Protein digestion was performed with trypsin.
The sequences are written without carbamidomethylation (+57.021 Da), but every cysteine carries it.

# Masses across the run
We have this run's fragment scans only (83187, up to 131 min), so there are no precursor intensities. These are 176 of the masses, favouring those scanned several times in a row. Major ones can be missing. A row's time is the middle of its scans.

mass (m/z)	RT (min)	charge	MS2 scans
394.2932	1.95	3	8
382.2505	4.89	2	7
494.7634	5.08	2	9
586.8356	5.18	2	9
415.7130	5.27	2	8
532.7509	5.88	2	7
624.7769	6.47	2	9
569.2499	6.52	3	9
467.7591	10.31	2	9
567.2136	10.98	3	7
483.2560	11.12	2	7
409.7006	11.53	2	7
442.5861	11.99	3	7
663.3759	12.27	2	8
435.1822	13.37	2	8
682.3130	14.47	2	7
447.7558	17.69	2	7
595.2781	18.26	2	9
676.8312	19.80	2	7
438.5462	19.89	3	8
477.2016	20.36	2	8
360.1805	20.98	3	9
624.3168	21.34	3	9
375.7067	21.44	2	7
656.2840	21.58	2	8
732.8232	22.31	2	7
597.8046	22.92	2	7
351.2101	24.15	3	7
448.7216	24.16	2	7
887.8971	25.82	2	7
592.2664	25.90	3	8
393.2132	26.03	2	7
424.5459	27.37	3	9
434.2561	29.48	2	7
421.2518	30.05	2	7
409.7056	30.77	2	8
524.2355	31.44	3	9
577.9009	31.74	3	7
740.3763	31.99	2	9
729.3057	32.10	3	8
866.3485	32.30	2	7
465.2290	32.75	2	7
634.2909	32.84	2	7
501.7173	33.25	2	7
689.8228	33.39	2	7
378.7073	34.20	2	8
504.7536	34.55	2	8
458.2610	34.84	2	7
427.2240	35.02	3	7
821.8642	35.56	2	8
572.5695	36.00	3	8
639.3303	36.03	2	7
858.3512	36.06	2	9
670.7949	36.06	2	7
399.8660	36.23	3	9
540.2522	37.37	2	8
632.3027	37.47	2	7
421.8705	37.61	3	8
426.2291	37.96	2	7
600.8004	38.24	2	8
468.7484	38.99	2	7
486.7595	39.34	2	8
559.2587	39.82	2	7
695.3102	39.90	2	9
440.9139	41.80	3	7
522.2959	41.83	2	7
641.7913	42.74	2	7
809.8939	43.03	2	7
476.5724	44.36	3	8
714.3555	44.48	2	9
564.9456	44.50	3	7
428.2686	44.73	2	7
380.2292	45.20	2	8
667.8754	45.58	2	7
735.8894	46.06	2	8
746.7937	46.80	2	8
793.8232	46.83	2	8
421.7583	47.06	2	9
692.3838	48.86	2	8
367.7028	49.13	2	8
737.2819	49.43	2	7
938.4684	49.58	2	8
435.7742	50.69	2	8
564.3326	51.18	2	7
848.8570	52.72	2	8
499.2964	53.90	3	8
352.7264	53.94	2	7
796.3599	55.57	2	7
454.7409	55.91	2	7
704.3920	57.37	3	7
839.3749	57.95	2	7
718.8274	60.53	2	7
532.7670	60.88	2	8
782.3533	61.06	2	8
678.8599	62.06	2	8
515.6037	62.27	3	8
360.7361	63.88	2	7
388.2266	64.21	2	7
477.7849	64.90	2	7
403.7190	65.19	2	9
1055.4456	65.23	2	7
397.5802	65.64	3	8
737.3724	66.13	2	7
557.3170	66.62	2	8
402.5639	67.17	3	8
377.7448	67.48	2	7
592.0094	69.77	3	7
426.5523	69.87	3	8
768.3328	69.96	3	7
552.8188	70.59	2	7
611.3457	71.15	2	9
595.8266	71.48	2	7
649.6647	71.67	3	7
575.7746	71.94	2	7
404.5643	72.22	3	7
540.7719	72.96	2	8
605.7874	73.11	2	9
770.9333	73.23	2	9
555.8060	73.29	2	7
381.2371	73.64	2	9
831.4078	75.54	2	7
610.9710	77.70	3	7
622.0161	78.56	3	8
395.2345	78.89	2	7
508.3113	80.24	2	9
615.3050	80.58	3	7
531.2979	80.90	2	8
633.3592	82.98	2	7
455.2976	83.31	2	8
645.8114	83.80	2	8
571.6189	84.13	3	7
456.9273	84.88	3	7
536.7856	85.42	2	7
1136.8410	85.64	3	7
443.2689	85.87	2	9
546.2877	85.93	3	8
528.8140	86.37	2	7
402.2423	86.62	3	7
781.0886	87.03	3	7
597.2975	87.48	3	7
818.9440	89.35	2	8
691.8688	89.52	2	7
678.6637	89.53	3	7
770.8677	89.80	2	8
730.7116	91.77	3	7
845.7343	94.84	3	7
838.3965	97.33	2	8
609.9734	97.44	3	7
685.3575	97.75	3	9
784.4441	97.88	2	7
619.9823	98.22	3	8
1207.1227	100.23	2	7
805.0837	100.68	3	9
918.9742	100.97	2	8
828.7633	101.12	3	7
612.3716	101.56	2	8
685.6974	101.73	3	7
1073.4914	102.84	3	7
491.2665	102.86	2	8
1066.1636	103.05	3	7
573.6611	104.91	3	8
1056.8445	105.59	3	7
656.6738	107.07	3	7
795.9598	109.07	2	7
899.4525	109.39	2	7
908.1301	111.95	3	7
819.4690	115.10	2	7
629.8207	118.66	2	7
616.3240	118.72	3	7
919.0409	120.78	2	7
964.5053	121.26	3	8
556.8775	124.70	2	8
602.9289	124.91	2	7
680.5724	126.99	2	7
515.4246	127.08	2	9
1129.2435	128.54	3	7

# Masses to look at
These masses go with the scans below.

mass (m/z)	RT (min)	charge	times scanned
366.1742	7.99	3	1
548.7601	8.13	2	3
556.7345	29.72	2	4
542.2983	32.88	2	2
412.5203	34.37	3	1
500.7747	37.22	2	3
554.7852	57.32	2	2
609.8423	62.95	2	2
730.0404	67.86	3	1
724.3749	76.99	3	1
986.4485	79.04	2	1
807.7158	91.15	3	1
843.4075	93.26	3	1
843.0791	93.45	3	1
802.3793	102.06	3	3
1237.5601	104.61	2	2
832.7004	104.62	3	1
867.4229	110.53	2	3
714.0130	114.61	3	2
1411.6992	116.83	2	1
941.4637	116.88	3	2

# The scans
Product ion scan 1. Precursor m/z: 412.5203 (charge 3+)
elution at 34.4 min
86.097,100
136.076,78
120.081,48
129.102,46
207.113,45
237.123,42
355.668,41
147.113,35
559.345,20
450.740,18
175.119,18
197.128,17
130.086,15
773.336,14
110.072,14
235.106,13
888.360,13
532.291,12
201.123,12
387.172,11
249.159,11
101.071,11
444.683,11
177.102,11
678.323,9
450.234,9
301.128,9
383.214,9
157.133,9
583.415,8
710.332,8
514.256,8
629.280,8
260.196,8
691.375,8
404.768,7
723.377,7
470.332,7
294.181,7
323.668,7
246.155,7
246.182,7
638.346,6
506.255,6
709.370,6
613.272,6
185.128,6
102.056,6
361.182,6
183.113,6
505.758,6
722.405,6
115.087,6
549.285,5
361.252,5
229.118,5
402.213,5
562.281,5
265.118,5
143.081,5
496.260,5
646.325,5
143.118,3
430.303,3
Sequence: AYLDGSDMHAR 0.99
Interpreted peaks:
ion	m/z
imm. L/I	86.10
imm. H	110.07
imm. Y	136.08
y1	175.12
a2	207.11
b2	235.11
y2	246.16
y3	383.21
y7 2+	387.17
y8 2+	444.68
y4	514.26
y5	629.28
y7	773.34
y8	888.36

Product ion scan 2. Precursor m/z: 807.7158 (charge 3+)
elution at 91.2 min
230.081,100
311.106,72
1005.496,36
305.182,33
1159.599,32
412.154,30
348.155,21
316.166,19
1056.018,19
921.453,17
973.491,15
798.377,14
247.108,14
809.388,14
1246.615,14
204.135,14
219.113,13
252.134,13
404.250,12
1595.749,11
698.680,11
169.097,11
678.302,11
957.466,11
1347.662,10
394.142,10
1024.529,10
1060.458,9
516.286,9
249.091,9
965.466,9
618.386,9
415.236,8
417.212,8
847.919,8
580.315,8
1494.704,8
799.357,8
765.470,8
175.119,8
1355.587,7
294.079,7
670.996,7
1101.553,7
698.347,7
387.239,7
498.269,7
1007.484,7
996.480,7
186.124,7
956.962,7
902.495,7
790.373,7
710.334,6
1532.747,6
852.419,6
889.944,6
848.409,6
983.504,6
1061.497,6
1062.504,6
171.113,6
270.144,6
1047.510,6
Sequence: YM(+15.99)TPAFVTM(+15.99)TSPCHFTLVTGK 0.99
Interpreted peaks:
ion	m/z
internal PA	169.10
y2-H2O	186.12
y2	204.14
internal AF	219.11
b2-CH4SO	247.11
internal M(+15.99)T	249.09
internal TPA-H2O	252.13
internal TPA	270.14
y3	305.18
b2	311.11
internal PAF	316.17
b3-CH4SO	348.16
b3-H2O	394.14
y4	404.25
b3	412.15
internal PAFV	415.24
internal TPAF	417.21
y6	618.39
y14 2+	798.38
y15 2+	847.92
y8	902.50
y16 2+	921.45
y17 2+	956.96
y17 2+ M+1	957.47
y18-CH4SO 2+	973.49
y18-H2O 2+	996.48
y18 2+	1005.50
y19-NH3 2+	1047.51
y19 2+	1056.02
y10	1159.60
y11	1246.62
y12	1347.66
y13	1494.70
y14	1595.75

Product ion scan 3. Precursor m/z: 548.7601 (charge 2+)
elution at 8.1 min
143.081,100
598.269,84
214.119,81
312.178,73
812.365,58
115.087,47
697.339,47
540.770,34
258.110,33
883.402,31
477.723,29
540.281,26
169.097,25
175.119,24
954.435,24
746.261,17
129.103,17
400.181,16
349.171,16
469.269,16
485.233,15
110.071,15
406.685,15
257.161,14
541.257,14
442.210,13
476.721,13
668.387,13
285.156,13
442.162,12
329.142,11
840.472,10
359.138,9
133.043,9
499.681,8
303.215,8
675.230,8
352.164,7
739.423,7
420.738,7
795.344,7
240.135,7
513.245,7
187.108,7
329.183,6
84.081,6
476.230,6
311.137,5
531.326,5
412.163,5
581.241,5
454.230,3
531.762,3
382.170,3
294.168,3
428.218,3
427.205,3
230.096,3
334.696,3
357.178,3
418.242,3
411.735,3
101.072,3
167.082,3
Sequence: AAAADVGNDHR 0.99
Interpreted peaks:
ion	m/z
imm. H	110.07
a2	115.09
b2	143.08
y1	175.12
b3	214.12
a4	257.16
internal AAD	258.11
b4	285.16
y2-H2O	294.17
y2	312.18
y6 2+	349.17
internal AADV	357.18
b5-H2O	382.17
b5	400.18
y7 2+	406.69
y3	427.21
y9 2+	477.72
y10 2+	513.25
y5-NH3	581.24
y5	598.27
y6	697.34
y7-NH3	795.34
y7	812.37
y8	883.40
y9	954.44

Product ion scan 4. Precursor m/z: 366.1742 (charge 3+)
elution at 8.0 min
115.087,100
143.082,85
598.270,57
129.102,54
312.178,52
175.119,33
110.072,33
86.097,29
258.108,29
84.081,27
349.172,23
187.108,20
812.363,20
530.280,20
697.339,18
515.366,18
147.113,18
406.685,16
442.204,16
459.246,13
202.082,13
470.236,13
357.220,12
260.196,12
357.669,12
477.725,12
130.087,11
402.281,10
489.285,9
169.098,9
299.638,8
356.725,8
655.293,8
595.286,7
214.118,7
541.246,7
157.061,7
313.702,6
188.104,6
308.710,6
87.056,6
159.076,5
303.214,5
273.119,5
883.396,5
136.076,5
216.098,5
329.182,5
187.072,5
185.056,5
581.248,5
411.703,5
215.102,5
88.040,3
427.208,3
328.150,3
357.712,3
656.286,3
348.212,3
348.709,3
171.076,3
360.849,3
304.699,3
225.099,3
Same neutral mass as scan 3, at another charge and at about the same time. Recurring here: scan 3's y3, y5, y6, y6 2+, y7, y7 2+, y8 and y9 2+.
Sequence: AAAADVGNDHR 0.99
Interpreted peaks:
ion	m/z
imm. N	87.06
imm. D	88.04
imm. H	110.07
a2	115.09
b2	143.08
internal AD-CO	159.08
y1	175.12
internal AD	187.07
internal DV-CO	187.11
b3	214.12
internal DV	215.10
internal AAD	258.11
y5 2+	299.64
y2	312.18
y6 2+	349.17
y7 2+	406.69
y3	427.21
y8 2+	442.20
y9 2+	477.73
y4	541.25
y5-NH3	581.25
y5	598.27
y6	697.34
y7	812.36
y8	883.40

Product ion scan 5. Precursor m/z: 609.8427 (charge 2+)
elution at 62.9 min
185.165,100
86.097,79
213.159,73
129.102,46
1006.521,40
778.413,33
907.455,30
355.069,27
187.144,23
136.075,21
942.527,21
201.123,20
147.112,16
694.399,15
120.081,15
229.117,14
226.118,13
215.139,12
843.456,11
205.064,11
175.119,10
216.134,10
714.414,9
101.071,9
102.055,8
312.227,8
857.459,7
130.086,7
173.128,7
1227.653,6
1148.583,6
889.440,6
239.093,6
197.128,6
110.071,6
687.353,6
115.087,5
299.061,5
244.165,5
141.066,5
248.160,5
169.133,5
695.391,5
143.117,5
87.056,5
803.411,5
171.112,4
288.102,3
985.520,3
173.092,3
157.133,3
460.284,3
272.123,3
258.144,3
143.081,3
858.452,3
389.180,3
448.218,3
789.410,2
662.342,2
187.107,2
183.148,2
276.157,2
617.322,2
Sequence: VIVEGINM(+15.99)VTK 0.99
Interpreted peaks:
ion	m/z
imm. L/I	86.10
imm. N	87.06
imm. E	102.06
y1-H2O	129.10
y1-NH3	130.09
internal GI-CO	143.12
y1	147.11
internal GI	171.11
internal VT-CO	173.13
a2	185.17
internal VT	201.12
b2	213.16
internal VE	229.12
y2	248.16
b3	312.23
y7-CH4SO	714.41
y7	778.41
y8-CH4SO	843.46
y8-H2O	889.44
y8	907.46
y9-CH4SO	942.53
y9	1006.52

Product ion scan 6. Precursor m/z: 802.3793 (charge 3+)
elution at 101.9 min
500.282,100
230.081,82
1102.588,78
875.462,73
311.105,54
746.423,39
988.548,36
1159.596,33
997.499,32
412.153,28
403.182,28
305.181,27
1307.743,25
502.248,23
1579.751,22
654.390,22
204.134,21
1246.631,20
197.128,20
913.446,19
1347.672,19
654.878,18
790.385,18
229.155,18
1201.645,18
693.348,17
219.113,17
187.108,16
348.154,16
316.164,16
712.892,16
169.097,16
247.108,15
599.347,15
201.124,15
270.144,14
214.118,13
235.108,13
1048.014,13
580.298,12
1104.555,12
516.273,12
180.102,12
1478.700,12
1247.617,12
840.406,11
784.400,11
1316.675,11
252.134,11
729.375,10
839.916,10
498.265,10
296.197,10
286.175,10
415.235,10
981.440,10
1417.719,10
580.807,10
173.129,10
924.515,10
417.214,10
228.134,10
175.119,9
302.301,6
Against scan 2, this peptide measures about 16.01 Da lighter. Shared peaks include that scan's b2, b3, y2, y3, y10, y11 and y12. Moved by the same mass, divided by the ion's charge: that scan's y13 to 1478.70, y14 to 1579.75, y14 2+ to 790.39, y15 2+ to 839.92, y16 2+ to 913.45.
Sequence: YM(+15.99)TPAFVTMTSPCHFTLVTGK 0.99
Interpreted peaks:
ion	m/z
y2-NH3	187.11
y2	204.13
b2-CH4SO	247.11
internal TPA-H2O	252.13
internal TPA	270.14
y3	305.18
b2	311.11
internal PAF	316.16
b3-CH4SO	348.15
b3	412.15
internal PAFV	415.24
internal TPAF	417.21
y10 2+	580.30
y14 2+	790.39
y15 2+	839.92
y16 2+	913.45
y18 2+	997.50
y19 2+	1048.01
y10	1159.60
y11	1246.63
y12	1347.67
y13	1478.70
y14	1579.75

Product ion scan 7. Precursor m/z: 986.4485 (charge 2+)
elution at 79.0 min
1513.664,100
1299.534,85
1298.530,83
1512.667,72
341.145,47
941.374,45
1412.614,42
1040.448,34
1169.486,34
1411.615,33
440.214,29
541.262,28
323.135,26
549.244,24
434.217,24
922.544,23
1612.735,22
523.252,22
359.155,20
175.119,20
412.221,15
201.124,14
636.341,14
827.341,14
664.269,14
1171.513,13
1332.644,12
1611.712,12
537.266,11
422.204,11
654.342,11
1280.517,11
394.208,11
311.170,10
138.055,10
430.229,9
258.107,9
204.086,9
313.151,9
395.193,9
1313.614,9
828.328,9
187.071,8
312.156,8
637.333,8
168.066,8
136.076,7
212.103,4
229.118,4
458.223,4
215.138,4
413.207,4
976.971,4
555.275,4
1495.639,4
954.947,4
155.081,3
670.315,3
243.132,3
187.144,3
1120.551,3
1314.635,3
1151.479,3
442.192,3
Sequence: EGATVTIEEVNYDDCVR at M+2 0.99
Interpreted peaks:
ion	m/z
imm. Y	136.08
y1	175.12
b2	187.07
internal TI-CO	187.14
internal TV	201.12
internal TI	215.14
internal EV	229.12
internal IE	243.13
b3	258.11
b4-H2O	341.15
b4	359.16
a5	430.23
y3	434.22
b5-H2O	440.21
b5	458.22
b6-H2O	541.26
y4	549.24
b7-H2O	654.34
y5	664.27
y6	827.34
y7	941.37
y8	1040.45
y9-H2O	1151.48
y9	1169.49
y10-H2O	1280.52
y10	1298.53
y10 M+1	1299.53
y11	1411.62
y11 M+1	1412.61
y12-NH3	1495.64
y12	1512.67
y12 M+1	1513.66
y13	1611.71

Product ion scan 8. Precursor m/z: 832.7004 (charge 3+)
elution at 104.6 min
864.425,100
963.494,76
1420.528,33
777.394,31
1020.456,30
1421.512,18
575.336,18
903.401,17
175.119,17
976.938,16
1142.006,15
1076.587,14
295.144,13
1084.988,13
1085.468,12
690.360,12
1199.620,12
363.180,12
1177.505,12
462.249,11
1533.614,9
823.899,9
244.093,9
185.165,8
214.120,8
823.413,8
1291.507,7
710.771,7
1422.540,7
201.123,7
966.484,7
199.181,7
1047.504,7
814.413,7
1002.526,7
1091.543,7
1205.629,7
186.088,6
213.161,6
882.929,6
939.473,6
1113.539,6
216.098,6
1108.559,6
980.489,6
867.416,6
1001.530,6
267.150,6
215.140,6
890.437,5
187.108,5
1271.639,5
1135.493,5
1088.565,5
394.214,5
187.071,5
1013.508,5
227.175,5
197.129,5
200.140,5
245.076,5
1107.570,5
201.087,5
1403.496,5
Sequence: AAANESFGYNEDEIVSSDIVGMR plus a sodium ion in place of a proton (+21.982 Da), site not determined 0.90
Interpreted peaks:
ion	m/z
y1	175.12
internal IV-CO	185.17
internal AN	186.09
internal VS	187.11
internal IV	213.16
b3	214.12
internal NE-CO	216.10
internal NE	244.09
internal DE	245.08
y3	363.18
y4	462.25
y5	575.34
y6	690.36
y7	777.39
y8	864.43
y16 2+	903.40
y9	963.49
y17 2+	976.94
y18 2+	1020.46
y10	1076.59
y19 2+	1084.99
y20 2+	1142.01
y21 2+	1177.51
y11	1205.63
b12	1291.51
b13-NH3	1403.50
b13	1420.53
b14	1533.61

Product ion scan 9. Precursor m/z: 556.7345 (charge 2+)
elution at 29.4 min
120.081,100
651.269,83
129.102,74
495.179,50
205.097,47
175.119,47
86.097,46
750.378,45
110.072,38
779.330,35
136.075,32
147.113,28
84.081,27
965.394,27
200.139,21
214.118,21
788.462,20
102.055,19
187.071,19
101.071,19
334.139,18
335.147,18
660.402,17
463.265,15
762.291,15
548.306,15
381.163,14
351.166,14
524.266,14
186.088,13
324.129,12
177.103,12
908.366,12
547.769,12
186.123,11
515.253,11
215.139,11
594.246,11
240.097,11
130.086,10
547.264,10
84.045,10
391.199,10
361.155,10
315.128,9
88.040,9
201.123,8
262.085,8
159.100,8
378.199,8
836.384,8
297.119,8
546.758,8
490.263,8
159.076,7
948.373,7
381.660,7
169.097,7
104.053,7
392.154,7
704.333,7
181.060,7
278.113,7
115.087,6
Sequence: FGEQGVCCR 0.99
Interpreted peaks:
ion	m/z
imm. E-H2O	84.05
imm. Q	101.07
imm. E	102.06
imm. F	120.08
y1	175.12
a2	177.10
b2	205.10
internal GEQ-H2O	297.12
internal GEQ	315.13
b3	334.14
y2	335.15
y6-NH3 2+	381.66
y3	495.18
y4	594.25
y5	651.27
y6-NH3	762.29
y6	779.33
y7	908.37
y8-NH3	948.37
y8	965.39

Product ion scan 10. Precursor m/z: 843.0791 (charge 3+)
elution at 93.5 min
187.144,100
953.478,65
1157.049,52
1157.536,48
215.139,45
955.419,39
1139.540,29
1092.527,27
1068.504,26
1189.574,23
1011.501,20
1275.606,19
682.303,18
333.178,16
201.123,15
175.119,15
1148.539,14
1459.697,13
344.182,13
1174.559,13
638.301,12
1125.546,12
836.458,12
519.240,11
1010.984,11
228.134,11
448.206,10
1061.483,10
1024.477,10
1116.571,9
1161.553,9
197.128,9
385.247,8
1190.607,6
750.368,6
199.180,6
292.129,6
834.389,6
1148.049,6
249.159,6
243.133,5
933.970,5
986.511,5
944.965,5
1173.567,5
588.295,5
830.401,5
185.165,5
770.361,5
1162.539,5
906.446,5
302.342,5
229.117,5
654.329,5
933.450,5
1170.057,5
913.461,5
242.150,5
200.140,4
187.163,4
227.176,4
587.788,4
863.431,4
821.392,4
Sequence: TIEYDPNRTANIALICYADGEK 0.99
Interpreted peaks:
ion	m/z
a2	187.14
b2-H2O	197.13
internal LI-CO	199.18
internal NI-CO	200.14
b2	215.14
internal LI	227.18
internal NI	228.13
internal IE	243.13
y3	333.18
b3	344.18
y4	448.21
y5	519.24
b11 2+	638.30
internal PNRTAN	654.33
y6	682.30
y17-NH3 2+	944.97
y17 2+	953.48
y8	955.42
y18 2+	1010.98
y9	1068.50
y19 2+	1092.53
y10	1139.54
y20-H2O 2+	1148.05
y20-NH3 2+	1148.54
y20 2+	1157.05
b10	1161.55
b11	1275.61

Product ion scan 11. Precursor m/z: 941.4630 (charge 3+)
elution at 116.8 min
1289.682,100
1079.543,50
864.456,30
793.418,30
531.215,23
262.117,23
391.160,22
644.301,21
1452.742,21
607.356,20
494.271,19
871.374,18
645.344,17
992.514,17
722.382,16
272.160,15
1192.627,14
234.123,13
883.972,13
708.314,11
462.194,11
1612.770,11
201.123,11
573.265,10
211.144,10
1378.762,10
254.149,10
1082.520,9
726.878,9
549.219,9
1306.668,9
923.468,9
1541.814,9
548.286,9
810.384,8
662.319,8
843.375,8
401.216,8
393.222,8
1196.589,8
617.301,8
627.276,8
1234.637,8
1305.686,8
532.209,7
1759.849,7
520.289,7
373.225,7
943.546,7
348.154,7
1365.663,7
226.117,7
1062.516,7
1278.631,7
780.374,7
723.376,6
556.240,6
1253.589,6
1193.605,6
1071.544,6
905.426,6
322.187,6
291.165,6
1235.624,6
Sequence: NFEASIPVGFFCYPISQAADITAFR at M+1 0.99
Interpreted peaks:
ion	m/z
internal SI	201.12
internal IP	211.14
a2	234.12
internal PVG	254.15
b2	262.12
internal ASI	272.16
y2	322.19
internal FEA	348.15
b3	391.16
y3	393.22
internal PVGF	401.22
b4	462.19
y4	494.27
b5-H2O	531.22
internal PVGFF	548.29
y5	607.36
b6-H2O	644.30
y12 2+	645.34
b6	662.32
internal PVGFFC	708.31
y6	722.38
y13 2+	726.88
y7	793.42
y8	864.46
y9	992.51
b10	1062.52
y10	1079.54
y11	1192.63
y12	1289.68
y13	1452.74
y14	1612.77
y15	1759.85

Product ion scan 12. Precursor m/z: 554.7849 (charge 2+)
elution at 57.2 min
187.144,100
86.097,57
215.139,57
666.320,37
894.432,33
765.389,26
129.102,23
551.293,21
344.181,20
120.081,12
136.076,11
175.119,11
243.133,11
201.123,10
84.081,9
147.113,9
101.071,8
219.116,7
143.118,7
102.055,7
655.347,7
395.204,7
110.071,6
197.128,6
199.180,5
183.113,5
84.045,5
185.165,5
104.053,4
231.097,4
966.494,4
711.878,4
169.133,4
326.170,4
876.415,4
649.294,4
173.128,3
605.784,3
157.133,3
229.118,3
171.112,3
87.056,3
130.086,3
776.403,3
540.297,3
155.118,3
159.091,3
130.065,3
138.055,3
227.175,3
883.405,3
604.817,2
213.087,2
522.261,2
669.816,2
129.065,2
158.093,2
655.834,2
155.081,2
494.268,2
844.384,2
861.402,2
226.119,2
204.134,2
Sequence: TLEVN(+0.98)GVGYR 0.99
Interpreted peaks:
ion	m/z
imm. E-H2O	84.05
imm. L/I	86.10
imm. E	102.06
imm. Y	136.08
y1-NH3	158.09
y1	175.12
a2	187.14
b2-H2O	197.13
internal EV-CO	201.12
b2	215.14
internal EV	229.12
internal LE	243.13
b3-H2O	326.17
b3	344.18
y3	395.20
y4	494.27
y5	551.29
y6-NH3	649.29
y6	666.32
y7	765.39
y8-H2O	876.42
y8	894.43

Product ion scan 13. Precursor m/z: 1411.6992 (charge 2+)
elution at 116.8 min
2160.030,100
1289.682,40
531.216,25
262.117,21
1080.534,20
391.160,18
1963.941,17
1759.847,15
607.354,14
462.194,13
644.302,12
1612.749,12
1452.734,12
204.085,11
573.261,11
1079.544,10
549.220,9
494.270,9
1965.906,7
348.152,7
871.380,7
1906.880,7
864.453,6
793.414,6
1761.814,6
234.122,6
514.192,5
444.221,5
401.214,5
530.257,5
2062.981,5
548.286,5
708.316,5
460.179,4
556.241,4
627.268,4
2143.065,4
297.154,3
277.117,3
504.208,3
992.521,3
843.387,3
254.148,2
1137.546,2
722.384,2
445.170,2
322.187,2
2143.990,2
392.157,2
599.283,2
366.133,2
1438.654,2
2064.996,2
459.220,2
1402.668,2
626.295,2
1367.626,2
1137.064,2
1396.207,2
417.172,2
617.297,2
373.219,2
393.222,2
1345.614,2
Sequence: NFEASIPVGFFCYPISQAADITAFR at M+1 0.90
Interpreted peaks:
ion	m/z
a2	234.12
internal PVG	254.15
b2	262.12
internal FE	277.12
y2	322.19
internal FEA	348.15
b3	391.16
y3	393.22
internal PVGF	401.21
b4-NH3	445.17
b4	462.19
y4	494.27
b5-H2O	531.22
internal PVGFF	548.29
b5	549.22
y5	607.35
b6-H2O	644.30
internal PVGFFC	708.32
y6	722.38
y7	793.41
y8	864.45
y9	992.52
y10	1079.54
y19 2+	1080.53
y20 2+	1137.06
y12	1289.68
prec-NH3 2+	1402.67
y13	1452.73
y14	1612.75
y15	1759.85
y16	1906.88
y17	1963.94
y18	2062.98
y19-NH3	2143.07
y19	2160.03

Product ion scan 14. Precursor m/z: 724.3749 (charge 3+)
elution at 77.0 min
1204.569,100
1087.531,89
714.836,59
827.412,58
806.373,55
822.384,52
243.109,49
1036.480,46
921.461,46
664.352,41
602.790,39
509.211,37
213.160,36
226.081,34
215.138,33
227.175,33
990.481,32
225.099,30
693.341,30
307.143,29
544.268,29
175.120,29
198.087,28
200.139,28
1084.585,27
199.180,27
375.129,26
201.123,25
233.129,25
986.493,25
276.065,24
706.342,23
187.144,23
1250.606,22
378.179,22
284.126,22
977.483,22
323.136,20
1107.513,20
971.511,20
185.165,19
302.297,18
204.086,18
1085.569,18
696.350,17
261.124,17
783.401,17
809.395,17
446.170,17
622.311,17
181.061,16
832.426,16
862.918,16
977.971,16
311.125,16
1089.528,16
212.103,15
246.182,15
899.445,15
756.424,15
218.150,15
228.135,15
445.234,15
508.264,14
Sequence: AKEILHTQYPYYGVMMVK 0.90
Interpreted peaks:
ion	m/z
b2	200.14
y2	246.18
y4	508.26
y9 2+	544.27
y6	664.35
y7	827.41
b14 2+	832.43
y16-H2O 2+	977.48
y16-NH3 2+	977.97
y16 2+	986.49
y8	990.48
b9	1084.59
y9	1087.53
y10	1250.61

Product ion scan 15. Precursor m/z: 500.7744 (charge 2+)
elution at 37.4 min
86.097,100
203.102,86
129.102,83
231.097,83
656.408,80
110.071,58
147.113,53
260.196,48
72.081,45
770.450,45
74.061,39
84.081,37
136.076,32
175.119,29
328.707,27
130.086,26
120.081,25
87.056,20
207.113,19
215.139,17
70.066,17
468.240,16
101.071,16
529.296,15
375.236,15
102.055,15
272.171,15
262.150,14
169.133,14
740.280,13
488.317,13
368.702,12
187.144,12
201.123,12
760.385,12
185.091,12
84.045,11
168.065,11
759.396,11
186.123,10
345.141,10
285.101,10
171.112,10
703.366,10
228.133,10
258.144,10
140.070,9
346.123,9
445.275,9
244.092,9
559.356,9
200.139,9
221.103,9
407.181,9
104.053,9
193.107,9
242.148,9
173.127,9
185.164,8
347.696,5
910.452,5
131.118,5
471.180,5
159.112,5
Sequence: TENPALISR 0.99
Interpreted peaks:
ion	m/z
imm. P	70.07
a1	74.06
imm. E-H2O	84.05
imm. L/I	86.10
imm. N	87.06
imm. E	102.06
y1	175.12
a2	203.10
b2	231.10
y2	262.15
y6 2+	328.71
b3	345.14
y3	375.24
y4	488.32
y5	559.36
y6	656.41
y7	770.45

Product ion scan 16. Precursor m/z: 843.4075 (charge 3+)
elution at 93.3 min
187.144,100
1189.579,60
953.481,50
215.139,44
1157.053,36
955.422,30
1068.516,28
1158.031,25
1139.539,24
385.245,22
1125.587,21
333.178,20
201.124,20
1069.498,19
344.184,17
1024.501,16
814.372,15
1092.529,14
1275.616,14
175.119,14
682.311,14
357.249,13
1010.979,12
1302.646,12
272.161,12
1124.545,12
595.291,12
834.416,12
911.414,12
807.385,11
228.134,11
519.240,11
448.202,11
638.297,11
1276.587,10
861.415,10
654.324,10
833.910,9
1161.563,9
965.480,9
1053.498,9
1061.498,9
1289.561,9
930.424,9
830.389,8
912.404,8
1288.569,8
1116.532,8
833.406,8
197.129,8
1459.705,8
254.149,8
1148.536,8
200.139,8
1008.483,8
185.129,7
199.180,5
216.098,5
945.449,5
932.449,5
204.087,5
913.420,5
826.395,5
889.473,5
Sequence: TIEYDPNRTANIALICYADGEK at M+1 0.99
Interpreted peaks:
ion	m/z
internal IA	185.13
a2	187.14
b2-H2O	197.13
internal NI-CO	200.14
b2	215.14
internal NI	228.13
y3	333.18
b3	344.18
y4	448.20
y5	519.24
b11 2+	638.30
y6	682.31
y17 2+	953.48
y8	955.42
y18 2+	1010.98
y9	1068.52
y19 2+	1092.53
y10	1139.54
y20-NH3 2+	1148.54
y20 2+	1157.05
b10	1161.56
b11	1275.62
b13	1459.71

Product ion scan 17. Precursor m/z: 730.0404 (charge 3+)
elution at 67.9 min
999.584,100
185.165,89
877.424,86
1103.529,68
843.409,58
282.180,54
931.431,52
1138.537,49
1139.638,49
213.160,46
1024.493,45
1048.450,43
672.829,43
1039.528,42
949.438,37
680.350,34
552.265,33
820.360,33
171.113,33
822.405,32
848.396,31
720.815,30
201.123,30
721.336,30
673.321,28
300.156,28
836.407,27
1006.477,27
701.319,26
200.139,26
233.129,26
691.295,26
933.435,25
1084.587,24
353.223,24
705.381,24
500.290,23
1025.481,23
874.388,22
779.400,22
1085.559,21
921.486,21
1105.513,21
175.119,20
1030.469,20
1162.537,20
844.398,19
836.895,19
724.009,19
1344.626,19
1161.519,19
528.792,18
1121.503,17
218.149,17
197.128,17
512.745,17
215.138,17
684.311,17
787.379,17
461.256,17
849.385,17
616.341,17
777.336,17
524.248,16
Sequence: AKEILHTQYPYYGVMM(+15.99)VK at M+1 0.50 or AKEILHTQYPYYGVM(+15.99)MVK at M+1 0.35
Same sequence; the site is what is uncertain.
Interpreted peaks, taking the likeliest candidate:
ion	m/z
b2	200.14
b8 2+	461.26
y4	524.25
y9 2+	552.27
y6	680.35
y7	843.41
y8	1006.48
y9-CH4SO	1039.53
b9	1084.59
y9	1103.53

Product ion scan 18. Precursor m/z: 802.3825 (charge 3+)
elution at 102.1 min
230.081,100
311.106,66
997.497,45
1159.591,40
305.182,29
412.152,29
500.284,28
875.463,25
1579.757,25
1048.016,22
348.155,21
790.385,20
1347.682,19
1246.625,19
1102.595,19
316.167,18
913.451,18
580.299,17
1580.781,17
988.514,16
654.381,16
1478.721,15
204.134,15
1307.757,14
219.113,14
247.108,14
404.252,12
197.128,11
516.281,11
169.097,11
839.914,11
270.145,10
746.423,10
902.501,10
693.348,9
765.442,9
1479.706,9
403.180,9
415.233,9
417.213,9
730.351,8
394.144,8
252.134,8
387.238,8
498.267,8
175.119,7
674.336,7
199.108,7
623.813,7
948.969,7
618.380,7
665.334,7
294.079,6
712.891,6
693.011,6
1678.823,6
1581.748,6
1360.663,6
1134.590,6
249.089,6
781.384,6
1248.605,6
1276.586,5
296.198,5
The same precursor as scan 6 and at about the same time. Shared peaks include that scan's y12, y13, y14, y14 2+, y15 2+, y16 2+, y18 2+ and y19 2+.
Sequence: YM(+15.99)TPAFVTMTSPCHFTLVTGK 0.99
Interpreted peaks:
ion	m/z
internal PA	169.10
internal TP	199.11
y2	204.13
internal AF	219.11
b2-CH4SO	247.11
internal M(+15.99)T	249.09
internal TPA-H2O	252.13
internal TPA	270.15
y3	305.18
b2	311.11
internal PAF	316.17
b3-CH4SO	348.16
b3-H2O	394.14
y4	404.25
b3	412.15
internal PAFV	415.23
internal TPAF	417.21
internal PAFVT	516.28
y10 2+	580.30
y6	618.38
y11 2+	623.81
y12-H2O 2+	665.33
y12 2+	674.34
y7	765.44
y14-H2O 2+	781.38
y14 2+	790.39
y15 2+	839.91
y8	902.50
y16 2+	913.45
y17 2+	948.97
y18 2+	997.50
y19 2+	1048.02
y10	1159.59
y11	1246.63
y12	1347.68
y13	1478.72
y14	1579.76
y15	1678.82

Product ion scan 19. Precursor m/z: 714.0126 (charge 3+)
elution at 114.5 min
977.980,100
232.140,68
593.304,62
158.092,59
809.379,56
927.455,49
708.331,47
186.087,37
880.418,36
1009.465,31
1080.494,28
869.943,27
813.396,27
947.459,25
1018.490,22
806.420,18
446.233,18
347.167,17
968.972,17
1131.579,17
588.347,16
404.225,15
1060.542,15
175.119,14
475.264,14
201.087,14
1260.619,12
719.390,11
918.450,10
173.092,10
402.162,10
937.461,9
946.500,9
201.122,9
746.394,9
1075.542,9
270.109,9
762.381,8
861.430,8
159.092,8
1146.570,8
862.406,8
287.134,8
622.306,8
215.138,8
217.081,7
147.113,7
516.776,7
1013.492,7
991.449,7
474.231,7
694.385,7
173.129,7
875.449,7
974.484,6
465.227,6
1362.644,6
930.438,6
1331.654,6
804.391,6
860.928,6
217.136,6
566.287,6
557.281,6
Sequence: MPDLNAASLESAMSMIAGTAR at M+3 0.90
Interpreted peaks:
ion	m/z
y1-NH3	158.09
y1	175.12
y4	404.23
y5	475.26
y6	588.35
y7	719.39
y8	806.42
y9	937.46

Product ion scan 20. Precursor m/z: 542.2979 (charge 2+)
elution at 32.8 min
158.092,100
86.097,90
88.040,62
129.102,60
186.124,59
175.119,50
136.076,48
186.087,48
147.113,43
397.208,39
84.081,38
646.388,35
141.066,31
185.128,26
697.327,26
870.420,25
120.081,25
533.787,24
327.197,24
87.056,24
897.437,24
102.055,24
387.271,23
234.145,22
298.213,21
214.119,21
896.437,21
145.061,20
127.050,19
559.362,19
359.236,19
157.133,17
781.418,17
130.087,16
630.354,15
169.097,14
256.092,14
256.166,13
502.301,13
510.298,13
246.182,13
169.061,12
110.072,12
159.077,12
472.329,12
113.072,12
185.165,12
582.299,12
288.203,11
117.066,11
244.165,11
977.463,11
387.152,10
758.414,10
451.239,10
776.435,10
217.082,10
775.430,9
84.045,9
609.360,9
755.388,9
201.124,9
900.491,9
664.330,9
Sequence: RNVPDDVLR 0.45
Interpreted peaks:
ion	m/z
imm. L/I	86.10
imm. N	87.06
imm. D	88.04
y1-NH3	158.09
y1	175.12
y2	288.20
y3	387.27
y4	502.30
prec-NH3 2+	533.79
b5	582.30
b6	697.33

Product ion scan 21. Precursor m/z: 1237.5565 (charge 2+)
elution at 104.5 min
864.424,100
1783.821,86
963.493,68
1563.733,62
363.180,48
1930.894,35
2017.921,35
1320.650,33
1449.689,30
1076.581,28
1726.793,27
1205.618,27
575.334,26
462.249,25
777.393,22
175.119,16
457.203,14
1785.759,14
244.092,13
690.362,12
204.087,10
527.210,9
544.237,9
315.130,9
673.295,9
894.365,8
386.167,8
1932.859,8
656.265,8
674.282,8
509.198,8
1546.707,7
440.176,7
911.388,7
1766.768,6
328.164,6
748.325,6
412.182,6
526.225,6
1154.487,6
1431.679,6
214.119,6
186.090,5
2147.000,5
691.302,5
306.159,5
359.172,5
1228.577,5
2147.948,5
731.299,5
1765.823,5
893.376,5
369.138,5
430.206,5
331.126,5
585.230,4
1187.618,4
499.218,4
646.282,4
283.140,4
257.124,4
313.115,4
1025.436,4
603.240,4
Relative to scan 8, the neutral mass is about 21.98 Da lighter. Recurring here: scan 8's y4, y5, y6, y7, y8, y9, y10 and y11.
Sequence: AAANESFGYNEDEIVSSDIVGMR 0.99
Interpreted peaks:
ion	m/z
y1	175.12
b3	214.12
internal NE	244.09
internal AAN	257.12
y2	306.16
internal NES-H2O	313.12
internal ANE	315.13
b4	328.16
internal NES	331.13
y3	363.18
internal AANE	386.17
b5-NH3	440.18
b5	457.20
y4	462.25
b6-H2O	526.23
b6-NH3	527.21
b6	544.24
y5	575.33
b7-H2O	673.30
b7-NH3	674.28
y6	690.36
b7	691.30
b8-NH3	731.30
b8	748.33
y7	777.39
y8	864.42
b9-H2O	893.38
b9-NH3	894.37
b9	911.39
y9	963.49
b10	1025.44
y10	1076.58
b11	1154.49
y11-H2O	1187.62
y11	1205.62
y12	1320.65
y13-H2O	1431.68
y13	1449.69
y14-NH3	1546.71
y14	1563.73
y15	1726.79
y16-H2O	1765.82
b17-H2O	1766.77
y16	1783.82
y17	1930.89
y18	2017.92

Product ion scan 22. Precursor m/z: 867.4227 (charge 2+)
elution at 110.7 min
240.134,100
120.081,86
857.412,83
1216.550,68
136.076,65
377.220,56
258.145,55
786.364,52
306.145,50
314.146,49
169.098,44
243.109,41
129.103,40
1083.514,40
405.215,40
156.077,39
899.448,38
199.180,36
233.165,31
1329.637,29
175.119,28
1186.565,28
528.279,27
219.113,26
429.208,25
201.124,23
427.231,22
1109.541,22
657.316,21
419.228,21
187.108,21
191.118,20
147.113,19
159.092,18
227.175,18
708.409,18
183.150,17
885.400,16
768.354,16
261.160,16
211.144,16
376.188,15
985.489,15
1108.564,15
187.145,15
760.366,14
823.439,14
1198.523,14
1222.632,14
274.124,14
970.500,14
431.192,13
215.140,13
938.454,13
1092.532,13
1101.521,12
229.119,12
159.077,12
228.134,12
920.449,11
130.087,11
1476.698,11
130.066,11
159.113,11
Sequence: none found

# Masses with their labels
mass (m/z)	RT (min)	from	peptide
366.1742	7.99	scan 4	AAAADVGNDHR
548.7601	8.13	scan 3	AAAADVGNDHR
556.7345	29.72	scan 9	FGEQGVCCR
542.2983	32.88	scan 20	RNVPDDVLR (only a guess)
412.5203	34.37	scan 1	AYLDGSDMHAR
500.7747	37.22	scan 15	TENPALISR
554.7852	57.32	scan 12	TLEVN(+0.98)GVGYR
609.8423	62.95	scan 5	VIVEGINM(+15.99)VTK
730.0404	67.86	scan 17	AKEILHTQYPYYGVMM(+15.99)VK at M+1 (site uncertain)
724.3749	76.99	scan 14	AKEILHTQYPYYGVMMVK
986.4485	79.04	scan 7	EGATVTIEEVNYDDCVR at M+2
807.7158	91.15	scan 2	YM(+15.99)TPAFVTM(+15.99)TSPCHFTLVTGK
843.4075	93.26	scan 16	TIEYDPNRTANIALICYADGEK at M+1
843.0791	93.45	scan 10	TIEYDPNRTANIALICYADGEK
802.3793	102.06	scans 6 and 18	YM(+15.99)TPAFVTMTSPCHFTLVTGK
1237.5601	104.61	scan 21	AAANESFGYNEDEIVSSDIVGMR
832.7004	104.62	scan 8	AAANESFGYNEDEIVSSDIVGMR with a sodium ion in place of a proton (+21.982 Da) (unlocalised)
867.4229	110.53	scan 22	unknown
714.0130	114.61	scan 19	MPDLNAASLESAMSMIAGTAR at M+3
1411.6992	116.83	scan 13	NFEASIPVGFFCYPISQAADITAFR at M+1
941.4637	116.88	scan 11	NFEASIPVGFFCYPISQAADITAFR at M+1